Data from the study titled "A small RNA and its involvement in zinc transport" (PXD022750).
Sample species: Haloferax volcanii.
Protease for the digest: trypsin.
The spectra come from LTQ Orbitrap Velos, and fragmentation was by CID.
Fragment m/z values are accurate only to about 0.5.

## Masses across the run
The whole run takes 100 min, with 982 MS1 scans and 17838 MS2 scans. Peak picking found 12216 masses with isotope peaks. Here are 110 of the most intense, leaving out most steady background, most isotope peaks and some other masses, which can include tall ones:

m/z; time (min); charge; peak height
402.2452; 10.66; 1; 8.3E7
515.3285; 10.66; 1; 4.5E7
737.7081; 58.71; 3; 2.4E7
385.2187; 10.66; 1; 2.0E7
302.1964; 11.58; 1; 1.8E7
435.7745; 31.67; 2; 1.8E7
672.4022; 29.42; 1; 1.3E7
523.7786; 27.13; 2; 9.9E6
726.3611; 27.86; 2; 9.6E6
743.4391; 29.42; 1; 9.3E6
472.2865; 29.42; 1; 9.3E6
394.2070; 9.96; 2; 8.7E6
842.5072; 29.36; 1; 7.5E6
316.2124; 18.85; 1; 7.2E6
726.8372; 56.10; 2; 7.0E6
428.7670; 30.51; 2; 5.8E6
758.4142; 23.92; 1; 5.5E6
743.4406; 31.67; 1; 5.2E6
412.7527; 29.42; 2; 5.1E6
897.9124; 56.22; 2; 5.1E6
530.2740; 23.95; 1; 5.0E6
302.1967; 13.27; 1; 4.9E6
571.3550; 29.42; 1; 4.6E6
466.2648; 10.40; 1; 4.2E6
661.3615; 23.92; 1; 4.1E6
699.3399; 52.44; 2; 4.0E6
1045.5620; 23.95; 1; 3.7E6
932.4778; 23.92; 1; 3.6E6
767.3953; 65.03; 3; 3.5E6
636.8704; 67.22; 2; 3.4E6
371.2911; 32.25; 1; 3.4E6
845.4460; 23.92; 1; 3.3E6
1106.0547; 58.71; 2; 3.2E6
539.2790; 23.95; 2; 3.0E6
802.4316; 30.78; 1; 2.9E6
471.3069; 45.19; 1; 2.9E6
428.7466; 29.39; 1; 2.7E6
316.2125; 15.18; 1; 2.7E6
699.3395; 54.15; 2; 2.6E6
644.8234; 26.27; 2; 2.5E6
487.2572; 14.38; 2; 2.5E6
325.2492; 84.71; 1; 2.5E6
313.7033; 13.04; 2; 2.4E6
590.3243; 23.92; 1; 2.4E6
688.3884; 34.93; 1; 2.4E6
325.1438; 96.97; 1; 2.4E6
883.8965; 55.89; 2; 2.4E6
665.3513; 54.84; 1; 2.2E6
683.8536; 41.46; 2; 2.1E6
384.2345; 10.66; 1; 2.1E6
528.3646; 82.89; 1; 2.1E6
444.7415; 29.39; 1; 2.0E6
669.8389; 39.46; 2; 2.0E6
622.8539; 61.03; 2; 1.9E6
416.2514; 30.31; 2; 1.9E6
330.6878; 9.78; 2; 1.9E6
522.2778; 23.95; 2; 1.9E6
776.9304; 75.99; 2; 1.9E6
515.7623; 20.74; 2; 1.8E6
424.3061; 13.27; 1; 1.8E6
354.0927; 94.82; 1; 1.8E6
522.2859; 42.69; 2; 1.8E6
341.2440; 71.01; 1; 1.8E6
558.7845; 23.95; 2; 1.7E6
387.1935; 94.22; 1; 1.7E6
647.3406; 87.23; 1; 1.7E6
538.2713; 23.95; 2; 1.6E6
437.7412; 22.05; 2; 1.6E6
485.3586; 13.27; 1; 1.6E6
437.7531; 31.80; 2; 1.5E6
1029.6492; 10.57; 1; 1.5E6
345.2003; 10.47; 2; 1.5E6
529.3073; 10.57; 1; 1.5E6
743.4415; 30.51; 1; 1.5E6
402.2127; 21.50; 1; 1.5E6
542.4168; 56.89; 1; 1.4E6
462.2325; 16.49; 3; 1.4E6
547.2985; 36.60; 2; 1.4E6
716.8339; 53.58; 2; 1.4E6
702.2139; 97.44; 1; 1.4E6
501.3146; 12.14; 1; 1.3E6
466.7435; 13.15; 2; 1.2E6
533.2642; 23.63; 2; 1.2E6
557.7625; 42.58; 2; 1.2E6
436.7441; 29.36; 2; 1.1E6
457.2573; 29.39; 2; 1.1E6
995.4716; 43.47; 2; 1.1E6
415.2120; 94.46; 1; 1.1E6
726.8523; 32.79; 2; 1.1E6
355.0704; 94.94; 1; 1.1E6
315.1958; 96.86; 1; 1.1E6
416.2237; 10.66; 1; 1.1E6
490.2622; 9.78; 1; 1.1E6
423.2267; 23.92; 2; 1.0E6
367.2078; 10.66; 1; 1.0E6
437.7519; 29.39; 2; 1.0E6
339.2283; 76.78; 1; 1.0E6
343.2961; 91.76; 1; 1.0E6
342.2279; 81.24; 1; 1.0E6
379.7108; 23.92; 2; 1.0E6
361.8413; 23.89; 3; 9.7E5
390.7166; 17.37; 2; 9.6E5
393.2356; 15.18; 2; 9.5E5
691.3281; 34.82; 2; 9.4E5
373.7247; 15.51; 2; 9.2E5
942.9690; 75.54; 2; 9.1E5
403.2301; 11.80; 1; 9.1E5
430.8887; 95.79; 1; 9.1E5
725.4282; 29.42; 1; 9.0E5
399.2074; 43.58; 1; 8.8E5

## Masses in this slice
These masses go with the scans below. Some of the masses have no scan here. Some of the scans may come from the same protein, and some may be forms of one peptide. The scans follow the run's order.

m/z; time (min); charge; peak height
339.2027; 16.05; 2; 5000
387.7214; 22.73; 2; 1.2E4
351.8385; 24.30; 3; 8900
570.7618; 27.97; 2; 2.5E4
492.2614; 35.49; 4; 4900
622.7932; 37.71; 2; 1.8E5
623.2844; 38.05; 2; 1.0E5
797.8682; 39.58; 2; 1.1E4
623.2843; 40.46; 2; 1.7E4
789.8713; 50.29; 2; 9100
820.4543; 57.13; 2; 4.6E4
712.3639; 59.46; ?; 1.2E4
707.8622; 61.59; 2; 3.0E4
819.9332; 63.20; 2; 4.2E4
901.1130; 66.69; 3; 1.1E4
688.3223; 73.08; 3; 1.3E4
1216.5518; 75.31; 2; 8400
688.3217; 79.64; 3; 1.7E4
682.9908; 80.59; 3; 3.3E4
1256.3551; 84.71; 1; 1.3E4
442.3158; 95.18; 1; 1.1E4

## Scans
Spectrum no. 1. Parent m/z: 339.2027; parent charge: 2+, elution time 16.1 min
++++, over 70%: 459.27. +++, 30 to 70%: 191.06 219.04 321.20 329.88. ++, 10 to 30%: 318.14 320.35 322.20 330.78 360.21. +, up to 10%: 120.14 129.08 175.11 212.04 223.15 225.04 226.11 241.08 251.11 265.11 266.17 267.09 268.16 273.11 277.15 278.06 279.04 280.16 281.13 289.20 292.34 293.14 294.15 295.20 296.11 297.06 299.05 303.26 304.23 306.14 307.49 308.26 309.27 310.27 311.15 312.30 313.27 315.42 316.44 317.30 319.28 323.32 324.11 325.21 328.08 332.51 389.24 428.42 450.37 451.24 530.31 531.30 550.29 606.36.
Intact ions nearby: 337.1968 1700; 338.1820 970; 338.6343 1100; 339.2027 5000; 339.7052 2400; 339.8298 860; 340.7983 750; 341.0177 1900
Labelled peaks:
289.20 y3 +AAK
360.21 y4 +A
459.27 y5 +V
606.36 y6 +F
219.04 b2 +AF
318.14 b3 +V
389.24 b4 +A
531.30 b6 +AA
191.06 a2
329.88 prec-H2O²⁺
120.14 imm. F
Candidate peptides:
1) AFVAAAK (prob. 65%)
2) anything else (prob. 35%)

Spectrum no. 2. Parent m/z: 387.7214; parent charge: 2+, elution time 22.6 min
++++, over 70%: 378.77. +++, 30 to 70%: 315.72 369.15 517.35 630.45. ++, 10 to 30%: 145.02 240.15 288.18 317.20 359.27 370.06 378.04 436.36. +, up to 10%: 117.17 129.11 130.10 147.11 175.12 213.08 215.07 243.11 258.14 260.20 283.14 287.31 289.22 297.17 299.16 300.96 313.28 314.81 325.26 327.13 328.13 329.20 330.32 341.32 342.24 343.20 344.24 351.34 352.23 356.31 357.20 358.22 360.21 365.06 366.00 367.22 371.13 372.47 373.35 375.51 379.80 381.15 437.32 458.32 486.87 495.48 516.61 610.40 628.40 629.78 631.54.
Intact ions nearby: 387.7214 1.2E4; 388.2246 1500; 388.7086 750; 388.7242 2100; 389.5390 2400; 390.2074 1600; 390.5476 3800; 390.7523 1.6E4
Labelled peaks:
147.11 y1 +K
260.20 y2 +L
317.20 y3 +G
517.35 y5 +EA
630.45 y6 +I
315.72 y6²⁺
145.02 b2 +GS
258.14 b3 +I
458.32 b5 +EA
628.40 b7 +GL
129.11 y1-H2O
130.10 y1-NH3
299.16 y3-H2O
240.15 b3-H2O
369.15 b4-H2O
610.40 b7-H2O
359.27 y7²⁺ or a4
378.77 prec-H2O²⁺
631.54 y6 isotope
Candidate peptides:
1) GSIEAGLK (prob. 99%)

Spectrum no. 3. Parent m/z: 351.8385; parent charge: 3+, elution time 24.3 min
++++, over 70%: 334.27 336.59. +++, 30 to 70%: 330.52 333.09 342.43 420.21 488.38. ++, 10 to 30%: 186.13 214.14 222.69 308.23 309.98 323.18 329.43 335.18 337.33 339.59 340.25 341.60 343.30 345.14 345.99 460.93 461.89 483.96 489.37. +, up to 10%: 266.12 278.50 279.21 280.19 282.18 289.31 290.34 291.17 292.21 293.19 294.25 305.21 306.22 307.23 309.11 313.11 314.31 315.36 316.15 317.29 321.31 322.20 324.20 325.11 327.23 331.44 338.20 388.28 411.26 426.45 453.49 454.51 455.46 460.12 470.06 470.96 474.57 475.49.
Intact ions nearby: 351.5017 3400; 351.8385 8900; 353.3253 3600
Labelled peaks: no assignments
Candidate peptides: no reliable match

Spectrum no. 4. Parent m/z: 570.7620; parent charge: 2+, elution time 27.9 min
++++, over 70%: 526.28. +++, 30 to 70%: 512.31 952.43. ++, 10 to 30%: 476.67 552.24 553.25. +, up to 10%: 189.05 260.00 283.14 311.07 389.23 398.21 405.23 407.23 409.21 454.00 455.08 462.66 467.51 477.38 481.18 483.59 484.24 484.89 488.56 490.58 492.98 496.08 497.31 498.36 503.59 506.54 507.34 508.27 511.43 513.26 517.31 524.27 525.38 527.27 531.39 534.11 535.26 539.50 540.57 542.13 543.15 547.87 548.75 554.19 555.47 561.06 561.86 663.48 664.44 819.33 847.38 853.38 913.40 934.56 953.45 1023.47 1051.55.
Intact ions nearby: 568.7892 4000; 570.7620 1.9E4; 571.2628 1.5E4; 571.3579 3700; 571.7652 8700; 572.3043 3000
Labelled peaks:
189.05 y2 +VA
853.38 b8
952.43 b9 +V
476.67 b9²⁺
1051.55 b10 +V
526.28 b10²⁺
517.31 b10-H2O²⁺
953.45 b9 isotope
Candidate peptides:
1) GAVDDHEEVVA (prob. 99%)

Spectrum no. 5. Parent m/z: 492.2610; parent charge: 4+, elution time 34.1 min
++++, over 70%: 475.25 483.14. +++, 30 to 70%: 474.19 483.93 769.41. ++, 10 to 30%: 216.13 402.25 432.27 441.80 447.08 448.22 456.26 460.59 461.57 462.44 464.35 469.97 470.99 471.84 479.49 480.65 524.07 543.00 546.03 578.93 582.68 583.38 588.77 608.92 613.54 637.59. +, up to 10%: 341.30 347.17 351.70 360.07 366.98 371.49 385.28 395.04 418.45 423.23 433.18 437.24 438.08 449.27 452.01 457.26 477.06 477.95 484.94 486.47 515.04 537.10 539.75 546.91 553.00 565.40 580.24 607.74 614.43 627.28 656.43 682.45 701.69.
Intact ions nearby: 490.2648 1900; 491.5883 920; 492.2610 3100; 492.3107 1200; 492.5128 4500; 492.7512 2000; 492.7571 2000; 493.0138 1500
Labelled peaks:
341.30 y3 +HGK
456.26 y4 +D
524.07 y10²⁺
580.24 y11²⁺ +L
637.59 y12²⁺ +N
565.40 b5
553.00 b10²⁺
347.17 b6²⁺ or y6²⁺
Candidate peptides:
1) SDKPHQNLAIIGHVDHGK (prob. 99%)

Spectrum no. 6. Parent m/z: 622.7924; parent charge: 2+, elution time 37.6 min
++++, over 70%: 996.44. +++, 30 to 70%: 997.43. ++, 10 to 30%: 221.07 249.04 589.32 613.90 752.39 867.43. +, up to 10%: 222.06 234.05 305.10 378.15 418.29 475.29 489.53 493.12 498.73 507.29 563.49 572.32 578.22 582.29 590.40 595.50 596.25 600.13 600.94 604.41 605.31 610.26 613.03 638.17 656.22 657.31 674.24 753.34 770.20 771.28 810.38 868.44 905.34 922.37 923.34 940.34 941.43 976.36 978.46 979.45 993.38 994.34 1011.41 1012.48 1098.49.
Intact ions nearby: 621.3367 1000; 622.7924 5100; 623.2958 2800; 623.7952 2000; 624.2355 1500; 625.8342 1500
Labelled peaks:
234.05 y2 +SK
305.10 y3 +A
475.29 y5 +GI
589.32 y6 +N
752.39 y7 +Y
867.43 y8 +D
996.44 y9 +E
498.73 y9²⁺
249.04 b2 +TF
378.15 b3 +E
493.12 b4 +D
656.22 b5 +Y
770.20 b6 +N
940.34 b8 +GI
1011.41 b9 +A
1098.49 b10 +S
978.46 y9-H2O
638.17 b5-H2O
922.37 b8-H2O
923.34 b8-NH3
993.38 b9-H2O
994.34 b9-NH3
221.07 a2
572.32 y6-NH3 or y10²⁺
613.90 prec-H2O²⁺
590.40 y6 isotope
657.31 b5 isotope
771.28 b6 isotope
868.44 y8 isotope
941.43 b8 isotope
997.43 y9 isotope
1012.48 b9 isotope
Candidate peptides:
1) TFEDYNGIASK (prob. 99%)

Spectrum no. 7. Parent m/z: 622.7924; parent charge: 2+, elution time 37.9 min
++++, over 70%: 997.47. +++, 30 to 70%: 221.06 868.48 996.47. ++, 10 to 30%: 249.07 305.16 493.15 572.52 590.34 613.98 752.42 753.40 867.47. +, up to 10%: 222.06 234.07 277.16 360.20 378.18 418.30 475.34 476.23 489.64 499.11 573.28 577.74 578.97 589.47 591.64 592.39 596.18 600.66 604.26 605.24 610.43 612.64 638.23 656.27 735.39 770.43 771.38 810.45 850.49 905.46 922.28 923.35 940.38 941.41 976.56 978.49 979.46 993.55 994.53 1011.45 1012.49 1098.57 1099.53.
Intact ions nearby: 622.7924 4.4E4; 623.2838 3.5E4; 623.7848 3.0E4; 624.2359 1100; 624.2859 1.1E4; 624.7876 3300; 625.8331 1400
The same precursor as scan 6 and at about the same time. Shared peaks include that scan's b9, y2, y3, y5, y6, y7, y8 and y9.
Labelled peaks:
234.07 y2 +SK
305.16 y3 +A
418.30 y4 +I
475.34 y5 +G
589.47 y6 +N
752.42 y7 +Y
867.47 y8 +D
996.47 y9 +E
572.52 y10²⁺ +F
249.07 b2 +TF
378.18 b3 +E
493.15 b4 +D
656.27 b5 +Y
940.38 b8 +NGI
1011.45 b9 +A
978.49 y9-H2O
979.46 y9-NH3
638.23 b5-H2O
753.40 b6-NH3
923.35 b8-NH3
994.53 b9-NH3
221.06 a2
613.98 prec-H2O²⁺
476.23 y5 isotope
Candidate peptides:
1) TFEDYNGIASK (prob. 99%)

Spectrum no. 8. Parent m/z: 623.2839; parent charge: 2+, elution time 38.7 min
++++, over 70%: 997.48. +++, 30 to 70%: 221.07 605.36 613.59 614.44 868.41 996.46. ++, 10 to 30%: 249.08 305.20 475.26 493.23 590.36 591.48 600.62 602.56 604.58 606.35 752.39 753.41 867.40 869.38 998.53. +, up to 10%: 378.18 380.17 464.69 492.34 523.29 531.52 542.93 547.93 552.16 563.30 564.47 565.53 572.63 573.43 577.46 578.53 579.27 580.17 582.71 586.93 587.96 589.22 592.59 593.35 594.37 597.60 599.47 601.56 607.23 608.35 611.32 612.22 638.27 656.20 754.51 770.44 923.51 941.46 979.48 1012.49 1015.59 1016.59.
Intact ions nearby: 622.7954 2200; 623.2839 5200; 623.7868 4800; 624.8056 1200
Against scan 6, the neutral mass is about 0.98 Da heavier. Recurring here: that scan's b2, b3, b4, b5, y3 and y5.
Labelled peaks:
305.20 y3 +ASK
475.26 y5 +GI
590.36 y6 +N(deam)
753.41 y7 +Y
868.41 y8 +D
997.48 y9 +E
249.08 b2 +TF
378.18 b3 +E
493.23 b4 +D
656.20 b5 +Y
941.46 b8 +N(deam)GI
1012.49 b9 +A
979.48 y9-H2O
638.27 b5-H2O
923.51 b8-H2O
221.07 a2
614.44 prec-H2O²⁺
754.51 y7 isotope
869.38 y8 isotope
998.53 y9 isotope
Candidate peptides:
1) TFEDYN(deam)GIASK (prob. 95%)

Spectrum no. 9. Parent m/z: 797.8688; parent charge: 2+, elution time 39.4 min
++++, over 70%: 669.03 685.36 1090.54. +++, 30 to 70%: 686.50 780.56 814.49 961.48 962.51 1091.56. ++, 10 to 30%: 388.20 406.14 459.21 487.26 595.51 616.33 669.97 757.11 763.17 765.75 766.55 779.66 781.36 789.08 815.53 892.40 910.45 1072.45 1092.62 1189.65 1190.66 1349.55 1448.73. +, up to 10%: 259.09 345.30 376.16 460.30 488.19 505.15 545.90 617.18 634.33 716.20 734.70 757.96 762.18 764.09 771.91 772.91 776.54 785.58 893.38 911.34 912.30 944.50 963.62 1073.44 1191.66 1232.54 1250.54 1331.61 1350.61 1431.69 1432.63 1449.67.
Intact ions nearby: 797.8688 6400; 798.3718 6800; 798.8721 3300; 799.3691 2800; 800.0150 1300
Labelled peaks:
345.30 y3 +VVK
685.36 y6 +PNE
814.49 y7 +E
961.48 y8 +M(ox)
1090.54 y9 +E
545.90 y9²⁺
1189.65 y10 +V
595.51 y10²⁺
669.03 y11²⁺ +F
259.09 b2 +EE
406.14 b3 +F
505.15 b4 +V
634.33 b5 +E
781.36 b6 +M(ox)
910.45 b7 +E
1250.54 b10 +PNE
1349.55 b11 +V
944.50 y8-NH3
1072.45 y9-H2O
388.20 b3-H2O
487.26 b4-H2O
616.33 b5-H2O
892.40 b7-H2O
1232.54 b10-H2O
1331.61 b11-H2O
1431.69 b12-NH3
1448.73 b12 or y12-NH3
789.08 prec-H2O²⁺
488.19 b4-H2O isotope
617.18 b5-H2O isotope
686.50 y6 isotope
815.53 y7 isotope
911.34 b7 isotope
962.51 y8 isotope
1091.56 y9 isotope
1190.66 y10 isotope
1350.61 b11 isotope
1432.63 b12-NH3 isotope
Candidate peptides:
1) EEFVEM(ox)EPNEVVK (prob. 99%)

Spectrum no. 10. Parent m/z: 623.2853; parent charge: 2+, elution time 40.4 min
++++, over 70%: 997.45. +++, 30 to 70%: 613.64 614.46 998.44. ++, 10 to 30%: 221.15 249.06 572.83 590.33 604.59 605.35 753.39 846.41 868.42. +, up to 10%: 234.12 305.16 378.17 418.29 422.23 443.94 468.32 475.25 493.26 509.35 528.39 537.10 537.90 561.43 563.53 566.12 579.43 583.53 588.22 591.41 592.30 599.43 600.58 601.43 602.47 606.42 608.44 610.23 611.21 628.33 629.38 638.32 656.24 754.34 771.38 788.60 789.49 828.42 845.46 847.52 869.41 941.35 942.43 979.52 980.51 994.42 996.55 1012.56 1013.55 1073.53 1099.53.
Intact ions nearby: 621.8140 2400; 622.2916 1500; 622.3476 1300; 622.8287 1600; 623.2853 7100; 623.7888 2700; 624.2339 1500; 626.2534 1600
The same precursor as scan 8, but 2 min later. Recurring here: scan 8's b5, b8, b9, y3, y6, y7, y8 and y9.
Labelled peaks:
234.12 y2 +SK
305.16 y3 +A
418.29 y4 +I
590.33 y6 +N(deam)G
753.39 y7 +Y
868.42 y8 +D
997.45 y9 +E
572.83 y10²⁺ +F
249.06 b2 +TF
378.17 b3 +E
493.26 b4 +D
656.24 b5 +Y
771.38 b6 +N(deam)
828.42 b7 +G
941.35 b8 +I
1012.56 b9 +A
1099.53 b10 +S
979.52 y9-H2O
638.32 b5-H2O
994.42 b9-H2O
221.15 a2
614.46 prec-H2O²⁺
591.41 y6 isotope
869.41 y8 isotope
942.43 b8 isotope
998.44 y9 isotope
1013.55 b9 isotope
Candidate peptides:
1) TFEDYN(deam)GIASK (prob. 99%)

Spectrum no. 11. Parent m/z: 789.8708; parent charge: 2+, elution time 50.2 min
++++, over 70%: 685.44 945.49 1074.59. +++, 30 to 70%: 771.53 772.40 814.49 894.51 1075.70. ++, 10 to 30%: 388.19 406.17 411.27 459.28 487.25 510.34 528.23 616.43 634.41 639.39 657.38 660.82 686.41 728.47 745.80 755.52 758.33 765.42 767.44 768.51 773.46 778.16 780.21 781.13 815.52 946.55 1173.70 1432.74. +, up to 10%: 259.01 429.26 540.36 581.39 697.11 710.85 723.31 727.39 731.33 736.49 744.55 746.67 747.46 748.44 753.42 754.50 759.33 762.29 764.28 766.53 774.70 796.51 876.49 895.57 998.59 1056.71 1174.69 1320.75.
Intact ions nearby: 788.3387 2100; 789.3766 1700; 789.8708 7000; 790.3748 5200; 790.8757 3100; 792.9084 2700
Relative to scan 9, the neutral mass is about 16.00 Da lighter. Shared peaks include scan 9's b3, b5, y6 and y7. Moved by the same mass: scan 9's b6 to 765.42, b7 to 894.51, y8 to 945.49, y9 to 1074.59, y10 to 1173.70.
Labelled peaks:
685.44 y6
814.49 y7 +E
945.49 y8 +M
1074.59 y9 +E
1173.70 y10 +V
1320.75 y11 +F
660.82 y11²⁺
406.17 b3 +EEF
634.41 b5 +VE
765.42 b6 +M
894.51 b7 +E
1432.74 b12
796.51 y7-H2O
388.19 b3-H2O
487.25 b4-H2O
616.43 b5-H2O
876.49 b7-H2O
686.41 y6 isotope
766.53 b6 isotope
815.52 y7 isotope
895.57 b7 isotope
946.55 y8 isotope
1075.70 y9 isotope
1174.69 y10 isotope
Candidate peptides:
1) EEFVEMEPNEVVK (prob. 99%)

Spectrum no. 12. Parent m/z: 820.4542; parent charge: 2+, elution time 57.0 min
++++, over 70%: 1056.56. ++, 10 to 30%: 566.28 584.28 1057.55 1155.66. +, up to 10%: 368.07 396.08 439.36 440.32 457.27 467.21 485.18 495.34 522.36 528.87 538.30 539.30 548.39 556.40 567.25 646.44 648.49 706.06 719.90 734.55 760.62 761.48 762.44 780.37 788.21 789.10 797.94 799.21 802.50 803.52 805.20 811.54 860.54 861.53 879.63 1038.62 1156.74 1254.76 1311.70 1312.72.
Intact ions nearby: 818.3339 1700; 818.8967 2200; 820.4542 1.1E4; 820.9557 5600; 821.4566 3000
Labelled peaks:
761.48 y7
860.54 y8 +V
1056.56 y10 +PV
1155.66 y11 +V
1254.76 y12 +V
1311.70 y13 +G
706.06 y14²⁺ +V
485.18 b6
584.28 b7 +V
780.37 b9 +PV
467.21 b6-H2O
566.28 b7-H2O
556.40 a7
811.54 prec-H2O²⁺
567.25 b7-H2O isotope
1057.55 y10 isotope
1156.74 y11 isotope
1312.72 y13 isotope
Candidate peptides:
1) ATGVGVVPVVDATDLAR (prob. 99%)

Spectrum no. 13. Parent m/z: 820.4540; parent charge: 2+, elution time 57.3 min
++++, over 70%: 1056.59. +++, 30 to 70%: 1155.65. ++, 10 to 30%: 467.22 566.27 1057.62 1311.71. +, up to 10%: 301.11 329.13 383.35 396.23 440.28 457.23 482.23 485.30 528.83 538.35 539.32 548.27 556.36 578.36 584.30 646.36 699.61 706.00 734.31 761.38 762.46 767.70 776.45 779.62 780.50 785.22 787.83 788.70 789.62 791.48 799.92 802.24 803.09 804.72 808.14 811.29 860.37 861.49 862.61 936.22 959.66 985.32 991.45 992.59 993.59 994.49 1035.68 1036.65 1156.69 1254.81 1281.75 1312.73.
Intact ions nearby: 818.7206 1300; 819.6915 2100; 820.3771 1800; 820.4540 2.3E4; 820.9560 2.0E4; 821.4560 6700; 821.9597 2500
Same precursor as scan 12 and at about the same time. Recurring here: scan 12's b9, y7, y8, y10, y11, y12, y13 and y14²⁺.
Labelled peaks:
761.38 y7
860.37 y8 +V
1056.59 y10 +PV
1155.65 y11 +V
1254.81 y12 +V
1311.71 y13 +G
706.00 y14²⁺ +V
485.30 b6
584.30 b7 +V
780.50 b9 +PV
994.49 b11 +VD
467.22 b6-H2O
566.27 b7-H2O
556.36 a7
1057.62 y10 isotope
1156.69 y11 isotope
1312.73 y13 isotope
Candidate peptides:
1) ATGVGVVPVVDATDLAR (prob. 99%)

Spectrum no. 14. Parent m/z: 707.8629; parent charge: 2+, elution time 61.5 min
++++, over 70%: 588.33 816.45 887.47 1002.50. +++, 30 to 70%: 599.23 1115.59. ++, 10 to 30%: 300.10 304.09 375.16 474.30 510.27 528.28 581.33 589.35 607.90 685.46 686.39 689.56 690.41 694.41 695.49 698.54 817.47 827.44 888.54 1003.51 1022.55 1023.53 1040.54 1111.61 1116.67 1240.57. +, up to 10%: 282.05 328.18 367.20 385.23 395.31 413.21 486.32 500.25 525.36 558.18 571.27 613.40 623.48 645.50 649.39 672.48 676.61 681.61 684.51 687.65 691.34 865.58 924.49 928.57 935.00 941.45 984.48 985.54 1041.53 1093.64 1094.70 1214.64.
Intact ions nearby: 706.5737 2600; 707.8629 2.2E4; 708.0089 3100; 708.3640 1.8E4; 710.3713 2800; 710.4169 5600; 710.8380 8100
Labelled peaks:
304.09 y2 +ER
375.16 y3 +A
474.30 y4 +V
588.33 y5 +N
816.45 y7 +LD
887.47 y8 +A
1002.50 y9 +D
1115.59 y10 +L
1214.64 y11 +V
607.90 y11²⁺
300.10 b3 +EAV
413.21 b4 +L
528.28 b5 +D
599.23 b6 +A
827.44 b8 +LD
941.45 b9 +N
1040.54 b10 +V
1111.61 b11 +A
1240.57 b12 +E
571.27 y5-NH3
686.39 y6-NH3
984.48 y9-H2O
282.05 b3-H2O
395.31 b4-H2O
510.27 b5-H2O
581.33 b6-H2O
694.41 b7-H2O
924.49 b9-NH3
1022.55 b10-H2O
1093.64 b11-H2O
1094.70 b11-NH3
385.23 a4
500.25 a5
589.35 y5 isotope
817.47 y7 isotope
888.54 y8 isotope
1003.51 y9 isotope
1041.53 b10 isotope
1116.67 y10 isotope
Candidate peptides:
1) EAVLDALDNVAER (prob. 99%)

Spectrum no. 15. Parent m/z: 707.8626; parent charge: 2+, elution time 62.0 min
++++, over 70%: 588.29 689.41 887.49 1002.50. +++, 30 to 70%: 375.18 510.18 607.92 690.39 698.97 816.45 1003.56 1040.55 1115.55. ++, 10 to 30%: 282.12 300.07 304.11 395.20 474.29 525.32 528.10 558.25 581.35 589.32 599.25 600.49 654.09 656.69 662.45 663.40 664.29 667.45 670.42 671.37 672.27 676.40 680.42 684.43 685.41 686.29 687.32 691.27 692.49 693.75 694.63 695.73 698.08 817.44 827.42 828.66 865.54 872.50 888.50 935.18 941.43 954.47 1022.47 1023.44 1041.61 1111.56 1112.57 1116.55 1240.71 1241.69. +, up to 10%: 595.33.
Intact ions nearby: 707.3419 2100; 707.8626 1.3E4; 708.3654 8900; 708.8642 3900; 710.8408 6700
Same precursor as scan 14 and at about the same time. Recurring here: that scan's y3, y4, y5, y7, y8, y9, y10 and y11²⁺.
Labelled peaks:
304.11 y2 +ER
375.18 y3 +A
474.29 y4 +V
588.29 y5 +N
816.45 y7 +LD
887.49 y8 +A
1002.50 y9 +D
1115.55 y10 +L
558.25 y10²⁺
607.92 y11²⁺ +V
300.07 b3 +EAV
599.25 b6 +LDA
827.42 b8 +LD
941.43 b9 +N
1040.55 b10 +V
1111.56 b11 +A
1240.71 b12 +E
686.29 y6-NH3
282.12 b3-H2O
395.20 b4-H2O
510.18 b5-H2O
581.35 b6-H2O
1022.47 b10-H2O
684.43 a7
698.97 prec-H2O²⁺
589.32 y5 isotope
687.32 y6-NH3 isotope
817.44 y7 isotope
888.50 y8 isotope
1003.56 y9 isotope
1023.44 b10-H2O isotope
1041.61 b10 isotope
1112.57 b11 isotope
1116.55 y10 isotope
Candidate peptides:
1) EAVLDALDNVAER (prob. 99%)

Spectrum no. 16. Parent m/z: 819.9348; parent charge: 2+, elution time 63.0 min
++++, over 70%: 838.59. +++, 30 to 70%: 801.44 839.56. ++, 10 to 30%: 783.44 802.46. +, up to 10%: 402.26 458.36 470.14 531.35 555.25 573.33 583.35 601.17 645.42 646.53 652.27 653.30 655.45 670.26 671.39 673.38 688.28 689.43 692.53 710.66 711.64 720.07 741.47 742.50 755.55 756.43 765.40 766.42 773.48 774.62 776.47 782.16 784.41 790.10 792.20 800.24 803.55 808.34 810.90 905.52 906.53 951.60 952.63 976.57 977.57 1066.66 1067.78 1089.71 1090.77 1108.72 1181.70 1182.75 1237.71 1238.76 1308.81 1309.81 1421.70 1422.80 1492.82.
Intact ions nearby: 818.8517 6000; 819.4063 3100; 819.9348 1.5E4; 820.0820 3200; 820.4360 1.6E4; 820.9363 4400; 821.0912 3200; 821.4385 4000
Labelled peaks:
402.26 y4
531.35 y5 +E
741.47 y7 +PL
838.59 y8 +P
951.60 y9 +L
1066.66 y10 +D
1181.70 y11 +D
1309.81 y12 +Q
655.45 y12²⁺
720.07 y13²⁺ +E
573.33 b5
688.28 b6 +D
801.44 b7 +L
1237.71 b11
1492.82 b14 +ALA
670.26 b6-H2O
783.44 b7-H2O
773.48 a7
689.43 b6 isotope
742.50 y7 isotope
802.46 b7 isotope
839.56 y8 isotope
952.63 y9 isotope
1067.78 y10 isotope
1182.75 y11 isotope
1238.76 b11 isotope
Candidate peptides:
1) SIEQDDLPPLEALAK (prob. 99%)

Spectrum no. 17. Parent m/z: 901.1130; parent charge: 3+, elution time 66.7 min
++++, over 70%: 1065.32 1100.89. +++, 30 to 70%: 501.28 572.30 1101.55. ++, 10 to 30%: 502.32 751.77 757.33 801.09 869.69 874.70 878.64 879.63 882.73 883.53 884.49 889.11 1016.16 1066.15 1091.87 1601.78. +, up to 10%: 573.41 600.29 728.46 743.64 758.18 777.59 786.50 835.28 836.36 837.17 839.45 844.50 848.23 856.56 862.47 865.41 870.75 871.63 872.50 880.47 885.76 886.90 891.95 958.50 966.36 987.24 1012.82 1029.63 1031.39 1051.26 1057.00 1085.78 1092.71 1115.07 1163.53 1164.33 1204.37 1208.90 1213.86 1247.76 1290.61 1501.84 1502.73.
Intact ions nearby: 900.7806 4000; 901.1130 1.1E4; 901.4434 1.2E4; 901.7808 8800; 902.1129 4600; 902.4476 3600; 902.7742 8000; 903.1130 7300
Labelled peaks:
501.28 y4
572.30 y5 +A
728.46 y7 +GV
958.50 y9 +DD
1029.63 y10 +A
600.29 y12²⁺ +VA
1290.61 b13
1502.73 b15 +LV
751.77 b15²⁺
1601.78 b16 +V
837.17 b17²⁺ +A
872.50 b18²⁺ +A
1016.16 b21²⁺ +DDG
1065.32 b22²⁺ +V
1100.89 b23²⁺ +A
839.45 y17-H2O²⁺
502.32 y4 isotope
573.41 y5 isotope
Candidate peptides:
1) N(deam)M(ox)ITGASQADNAVLVVAADDGVAPQTR (prob. 45%)
2) NM(ox)ITGASQ(deam)ADNAVLVVAADDGVAPQTR (prob. 20%)
3) NM(ox)ITGASQADN(deam)AVLVVAADDGVAPQTR (prob. 10%)
4) NM(ox)ITGASQADNAVLVVAADDGVAPQTR isolated at M+1 (prob. 10%)
5) anything else (prob. 15%)

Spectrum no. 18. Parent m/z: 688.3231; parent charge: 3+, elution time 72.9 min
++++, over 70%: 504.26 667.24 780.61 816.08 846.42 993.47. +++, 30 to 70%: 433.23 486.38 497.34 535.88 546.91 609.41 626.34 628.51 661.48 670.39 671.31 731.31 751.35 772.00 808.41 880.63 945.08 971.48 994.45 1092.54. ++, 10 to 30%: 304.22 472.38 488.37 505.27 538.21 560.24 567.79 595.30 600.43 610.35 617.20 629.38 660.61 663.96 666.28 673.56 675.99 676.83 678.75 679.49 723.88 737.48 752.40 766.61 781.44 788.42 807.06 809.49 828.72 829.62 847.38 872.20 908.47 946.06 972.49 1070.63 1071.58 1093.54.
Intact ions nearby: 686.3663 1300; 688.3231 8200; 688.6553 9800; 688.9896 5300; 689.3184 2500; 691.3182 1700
Labelled peaks:
304.22 y2 +ER
433.23 y3 +E
504.26 y4 +A
617.20 y5 +L
731.31 y6 +N
846.42 y7 +D
993.47 y8 +M(ox)
497.34 y8²⁺
1092.54 y9 +V
546.91 y9²⁺
628.51 y10²⁺ +Y
663.96 y11²⁺ +A
808.41 b8
971.48 b9 +Y
486.38 b9²⁺
1070.63 b10 +V
535.88 b10²⁺
609.41 b11²⁺ +M(ox)
667.24 b12²⁺ +D
723.88 b13²⁺ +N
780.61 b14²⁺ +L
816.08 b15²⁺ +A
880.63 b16²⁺ +E
945.08 b17²⁺ +E
807.06 b15-H2O²⁺
737.48 y12²⁺ or b7
505.27 y4 isotope
809.49 b8 isotope
847.38 y7 isotope
972.49 b9 isotope
994.45 y8 isotope
1071.58 b10 isotope
1093.54 y9 isotope
Candidate peptides:
1) GK(me)GGFEFAYVM(ox)DNLAEER (prob. 45%)
2) GKGGFE(me)FAYVM(ox)DNLAEER (prob. 40%)
3) anything else (prob. 15%)
These differ only in where the modification sits.

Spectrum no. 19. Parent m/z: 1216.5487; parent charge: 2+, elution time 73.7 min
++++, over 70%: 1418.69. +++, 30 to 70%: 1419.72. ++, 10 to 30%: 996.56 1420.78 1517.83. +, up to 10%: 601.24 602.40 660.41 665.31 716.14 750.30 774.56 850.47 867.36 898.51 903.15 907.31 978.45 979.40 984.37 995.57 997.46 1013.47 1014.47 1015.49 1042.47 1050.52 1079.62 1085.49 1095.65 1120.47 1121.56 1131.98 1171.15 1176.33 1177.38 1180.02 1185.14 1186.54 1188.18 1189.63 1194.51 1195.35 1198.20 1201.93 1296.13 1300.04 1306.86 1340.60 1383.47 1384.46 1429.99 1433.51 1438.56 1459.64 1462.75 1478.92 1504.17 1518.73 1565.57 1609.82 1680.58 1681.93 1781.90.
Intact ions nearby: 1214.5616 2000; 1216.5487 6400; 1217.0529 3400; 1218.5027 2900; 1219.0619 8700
Labelled peaks:
602.40 y5
1050.52 y9
1121.56 y10 +A
1418.69 y13 +PIS
1517.83 y14 +V
1781.90 y16 +TY
1085.49 y20²⁺
1014.47 b9
996.56 b9-H2O
1015.49 b9 isotope
1419.72 y13 isotope
1518.73 y14 isotope
Candidate peptides:
1) FN(deam)SDDATYVPISAFEGDNIAER (prob. 90%)

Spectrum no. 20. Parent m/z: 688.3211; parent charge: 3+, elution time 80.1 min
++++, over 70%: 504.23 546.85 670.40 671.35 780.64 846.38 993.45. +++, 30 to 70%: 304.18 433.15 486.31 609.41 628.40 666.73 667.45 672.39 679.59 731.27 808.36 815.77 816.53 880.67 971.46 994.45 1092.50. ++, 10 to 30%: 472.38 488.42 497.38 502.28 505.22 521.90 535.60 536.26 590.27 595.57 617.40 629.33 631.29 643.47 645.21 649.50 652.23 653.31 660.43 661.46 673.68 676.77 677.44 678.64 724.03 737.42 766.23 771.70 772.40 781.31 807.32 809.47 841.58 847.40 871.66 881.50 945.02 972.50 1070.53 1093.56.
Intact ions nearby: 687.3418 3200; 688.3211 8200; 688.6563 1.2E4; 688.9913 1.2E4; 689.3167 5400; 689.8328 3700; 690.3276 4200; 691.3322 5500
Labelled peaks:
304.18 y2 +ER
433.15 y3 +E
504.23 y4 +A
617.40 y5 +L
731.27 y6 +N
846.38 y7 +D
993.45 y8 +M(ox)
497.38 y8²⁺
1092.50 y9 +V
546.85 y9²⁺
628.40 y10²⁺ +Y
590.27 b6
808.36 b8 +FA
971.46 b9 +Y
486.31 b9²⁺
1070.53 b10 +V
536.26 b10²⁺
609.41 b11²⁺ +M(ox)
666.73 b12²⁺ +D
724.03 b13²⁺ +N
780.64 b14²⁺ +L
815.77 b15²⁺ +A
880.67 b16²⁺ +E
945.02 b17²⁺ +E
737.42 b7 or y12²⁺
505.22 y4 isotope
809.47 b8 isotope
847.40 y7 isotope
972.50 b9 isotope
994.45 y8 isotope
1093.56 y9 isotope
Candidate peptides:
1) GK(me)GGFEFAYVM(ox)DNLAEER (prob. 45%)
2) GKGGFE(me)FAYVM(ox)DNLAEER (prob. 40%)
3) anything else (prob. 15%)
These differ only in where the modification sits.

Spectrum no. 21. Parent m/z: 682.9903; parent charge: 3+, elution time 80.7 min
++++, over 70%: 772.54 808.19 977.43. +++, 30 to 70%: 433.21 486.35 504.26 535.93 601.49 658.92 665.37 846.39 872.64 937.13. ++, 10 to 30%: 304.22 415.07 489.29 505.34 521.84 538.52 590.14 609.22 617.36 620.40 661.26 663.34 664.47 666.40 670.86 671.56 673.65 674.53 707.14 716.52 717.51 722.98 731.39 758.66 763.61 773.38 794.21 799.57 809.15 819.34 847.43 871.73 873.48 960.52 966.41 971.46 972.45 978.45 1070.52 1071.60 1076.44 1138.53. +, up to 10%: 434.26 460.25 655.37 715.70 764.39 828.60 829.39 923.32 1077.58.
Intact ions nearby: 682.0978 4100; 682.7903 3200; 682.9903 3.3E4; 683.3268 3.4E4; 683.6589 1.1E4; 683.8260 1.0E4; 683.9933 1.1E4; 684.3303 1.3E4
Labelled peaks:
304.22 y2 +ER
433.21 y3 +E
504.26 y4 +A
617.36 y5 +L
731.39 y6 +N
846.39 y7 +D
977.43 y8 +M
489.29 y8²⁺
1076.44 y9 +V
620.40 y10²⁺ +Y
971.46 b9
486.35 b9²⁺
1070.52 b10 +V
535.93 b10²⁺
601.49 b11²⁺ +M
658.92 b12²⁺ +D
772.54 b14²⁺ +NL
808.19 b15²⁺ +A
872.64 b16²⁺ +E
937.13 b17²⁺ +E
829.39 y7-NH3
434.26 y3 isotope
505.34 y4 isotope
847.43 y7 isotope
972.45 b9 isotope
978.45 y8 isotope
1071.60 b10 isotope
1077.58 y9 isotope
Candidate peptides:
1) GK(me)GGFEFAYVMDNLAEER (prob. 50%)
2) GKGGFE(me)FAYVMDNLAEER (prob. 35%)
3) anything else (prob. 15%)
These differ only in where the modification sits.

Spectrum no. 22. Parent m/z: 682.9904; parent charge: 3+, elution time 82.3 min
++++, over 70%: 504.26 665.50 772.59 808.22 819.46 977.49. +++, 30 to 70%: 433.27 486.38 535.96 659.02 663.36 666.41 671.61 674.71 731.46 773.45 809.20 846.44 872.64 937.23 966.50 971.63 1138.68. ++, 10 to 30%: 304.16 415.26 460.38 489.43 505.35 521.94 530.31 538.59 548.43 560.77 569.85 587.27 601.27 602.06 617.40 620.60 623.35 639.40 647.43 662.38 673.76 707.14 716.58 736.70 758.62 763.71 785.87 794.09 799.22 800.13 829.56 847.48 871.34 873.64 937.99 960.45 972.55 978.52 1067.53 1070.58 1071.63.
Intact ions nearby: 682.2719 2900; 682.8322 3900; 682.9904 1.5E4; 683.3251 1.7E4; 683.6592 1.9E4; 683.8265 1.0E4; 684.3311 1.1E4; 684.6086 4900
Labelled peaks: no assignments
Candidate peptides: unassigned

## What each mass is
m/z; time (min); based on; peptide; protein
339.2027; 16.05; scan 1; AFVAAAK (uncertain); trpF, if the peptide is right
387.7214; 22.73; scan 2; GSIEAGLK; nuoN
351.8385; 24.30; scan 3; not assigned; -
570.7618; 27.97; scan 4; GAVDDHEEVVA; trpF
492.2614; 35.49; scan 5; SDKPHQNLAIIGHVDHGK; tuf
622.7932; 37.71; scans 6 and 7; TFEDYNGIASK; nuoN
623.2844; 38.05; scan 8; TFEDYN(deam)GIASK; nuoN
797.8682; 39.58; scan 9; EEFVEM(ox)EPNEVVK; dhaL
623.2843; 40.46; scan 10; TFEDYN(deam)GIASK; nuoN
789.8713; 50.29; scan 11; EEFVEMEPNEVVK; dhaL
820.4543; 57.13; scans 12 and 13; ATGVGVVPVVDATDLAR; trpF
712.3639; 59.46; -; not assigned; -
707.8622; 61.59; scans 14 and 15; EAVLDALDNVAER; dhaL
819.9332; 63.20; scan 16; SIEQDDLPPLEALAK; dhaL
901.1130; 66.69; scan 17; N(deam)M(ox)ITGASQADNAVLVVAADDGVAPQTR (modification uncertain); tuf
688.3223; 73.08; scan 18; GK(me)GGFEFAYVM(ox)DNLAEER (site uncertain); tuf
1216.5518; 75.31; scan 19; FN(deam)SDDATYVPISAFEGDNIAER; tuf
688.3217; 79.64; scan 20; GK(me)GGFEFAYVM(ox)DNLAEER (site uncertain); tuf
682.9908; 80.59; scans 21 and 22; GK(me)GGFEFAYVMDNLAEER (site uncertain); tuf
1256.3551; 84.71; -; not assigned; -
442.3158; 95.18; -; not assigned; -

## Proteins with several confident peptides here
- Scans 2, 6, 7, 8 and 10: 2 peptides of NADH-quinone oxidoreductase subunit N (nuoN, A0A558GFJ4). These scans cover residues 164-171 and 381-391 of its 506 residues.
- Scans 4, 12 and 13: 2 peptides of N-(5'-phosphoribosyl)anthranilate isomerase (trpF, P52563). These scans cover residues 98-114 and 211-221 of its 221 residues. Scan 1 may belong here too.
- Scans 5, 17, 18, 19, 20 and 21: 4 peptides of Elongation factor 1-alpha (tuf, A0A6C0USX6). These scans cover residues 2-19, 49-66, 100-126 and 173-194 of its 421 residues.
- Scans 9, 11, 14, 15 and 16: 3 peptides of Dihydroxyacetone kinase subunit L (dhaL, A0A558GDA3). These scans cover residues 9-21, 57-69 and 145-159 of its 232 residues.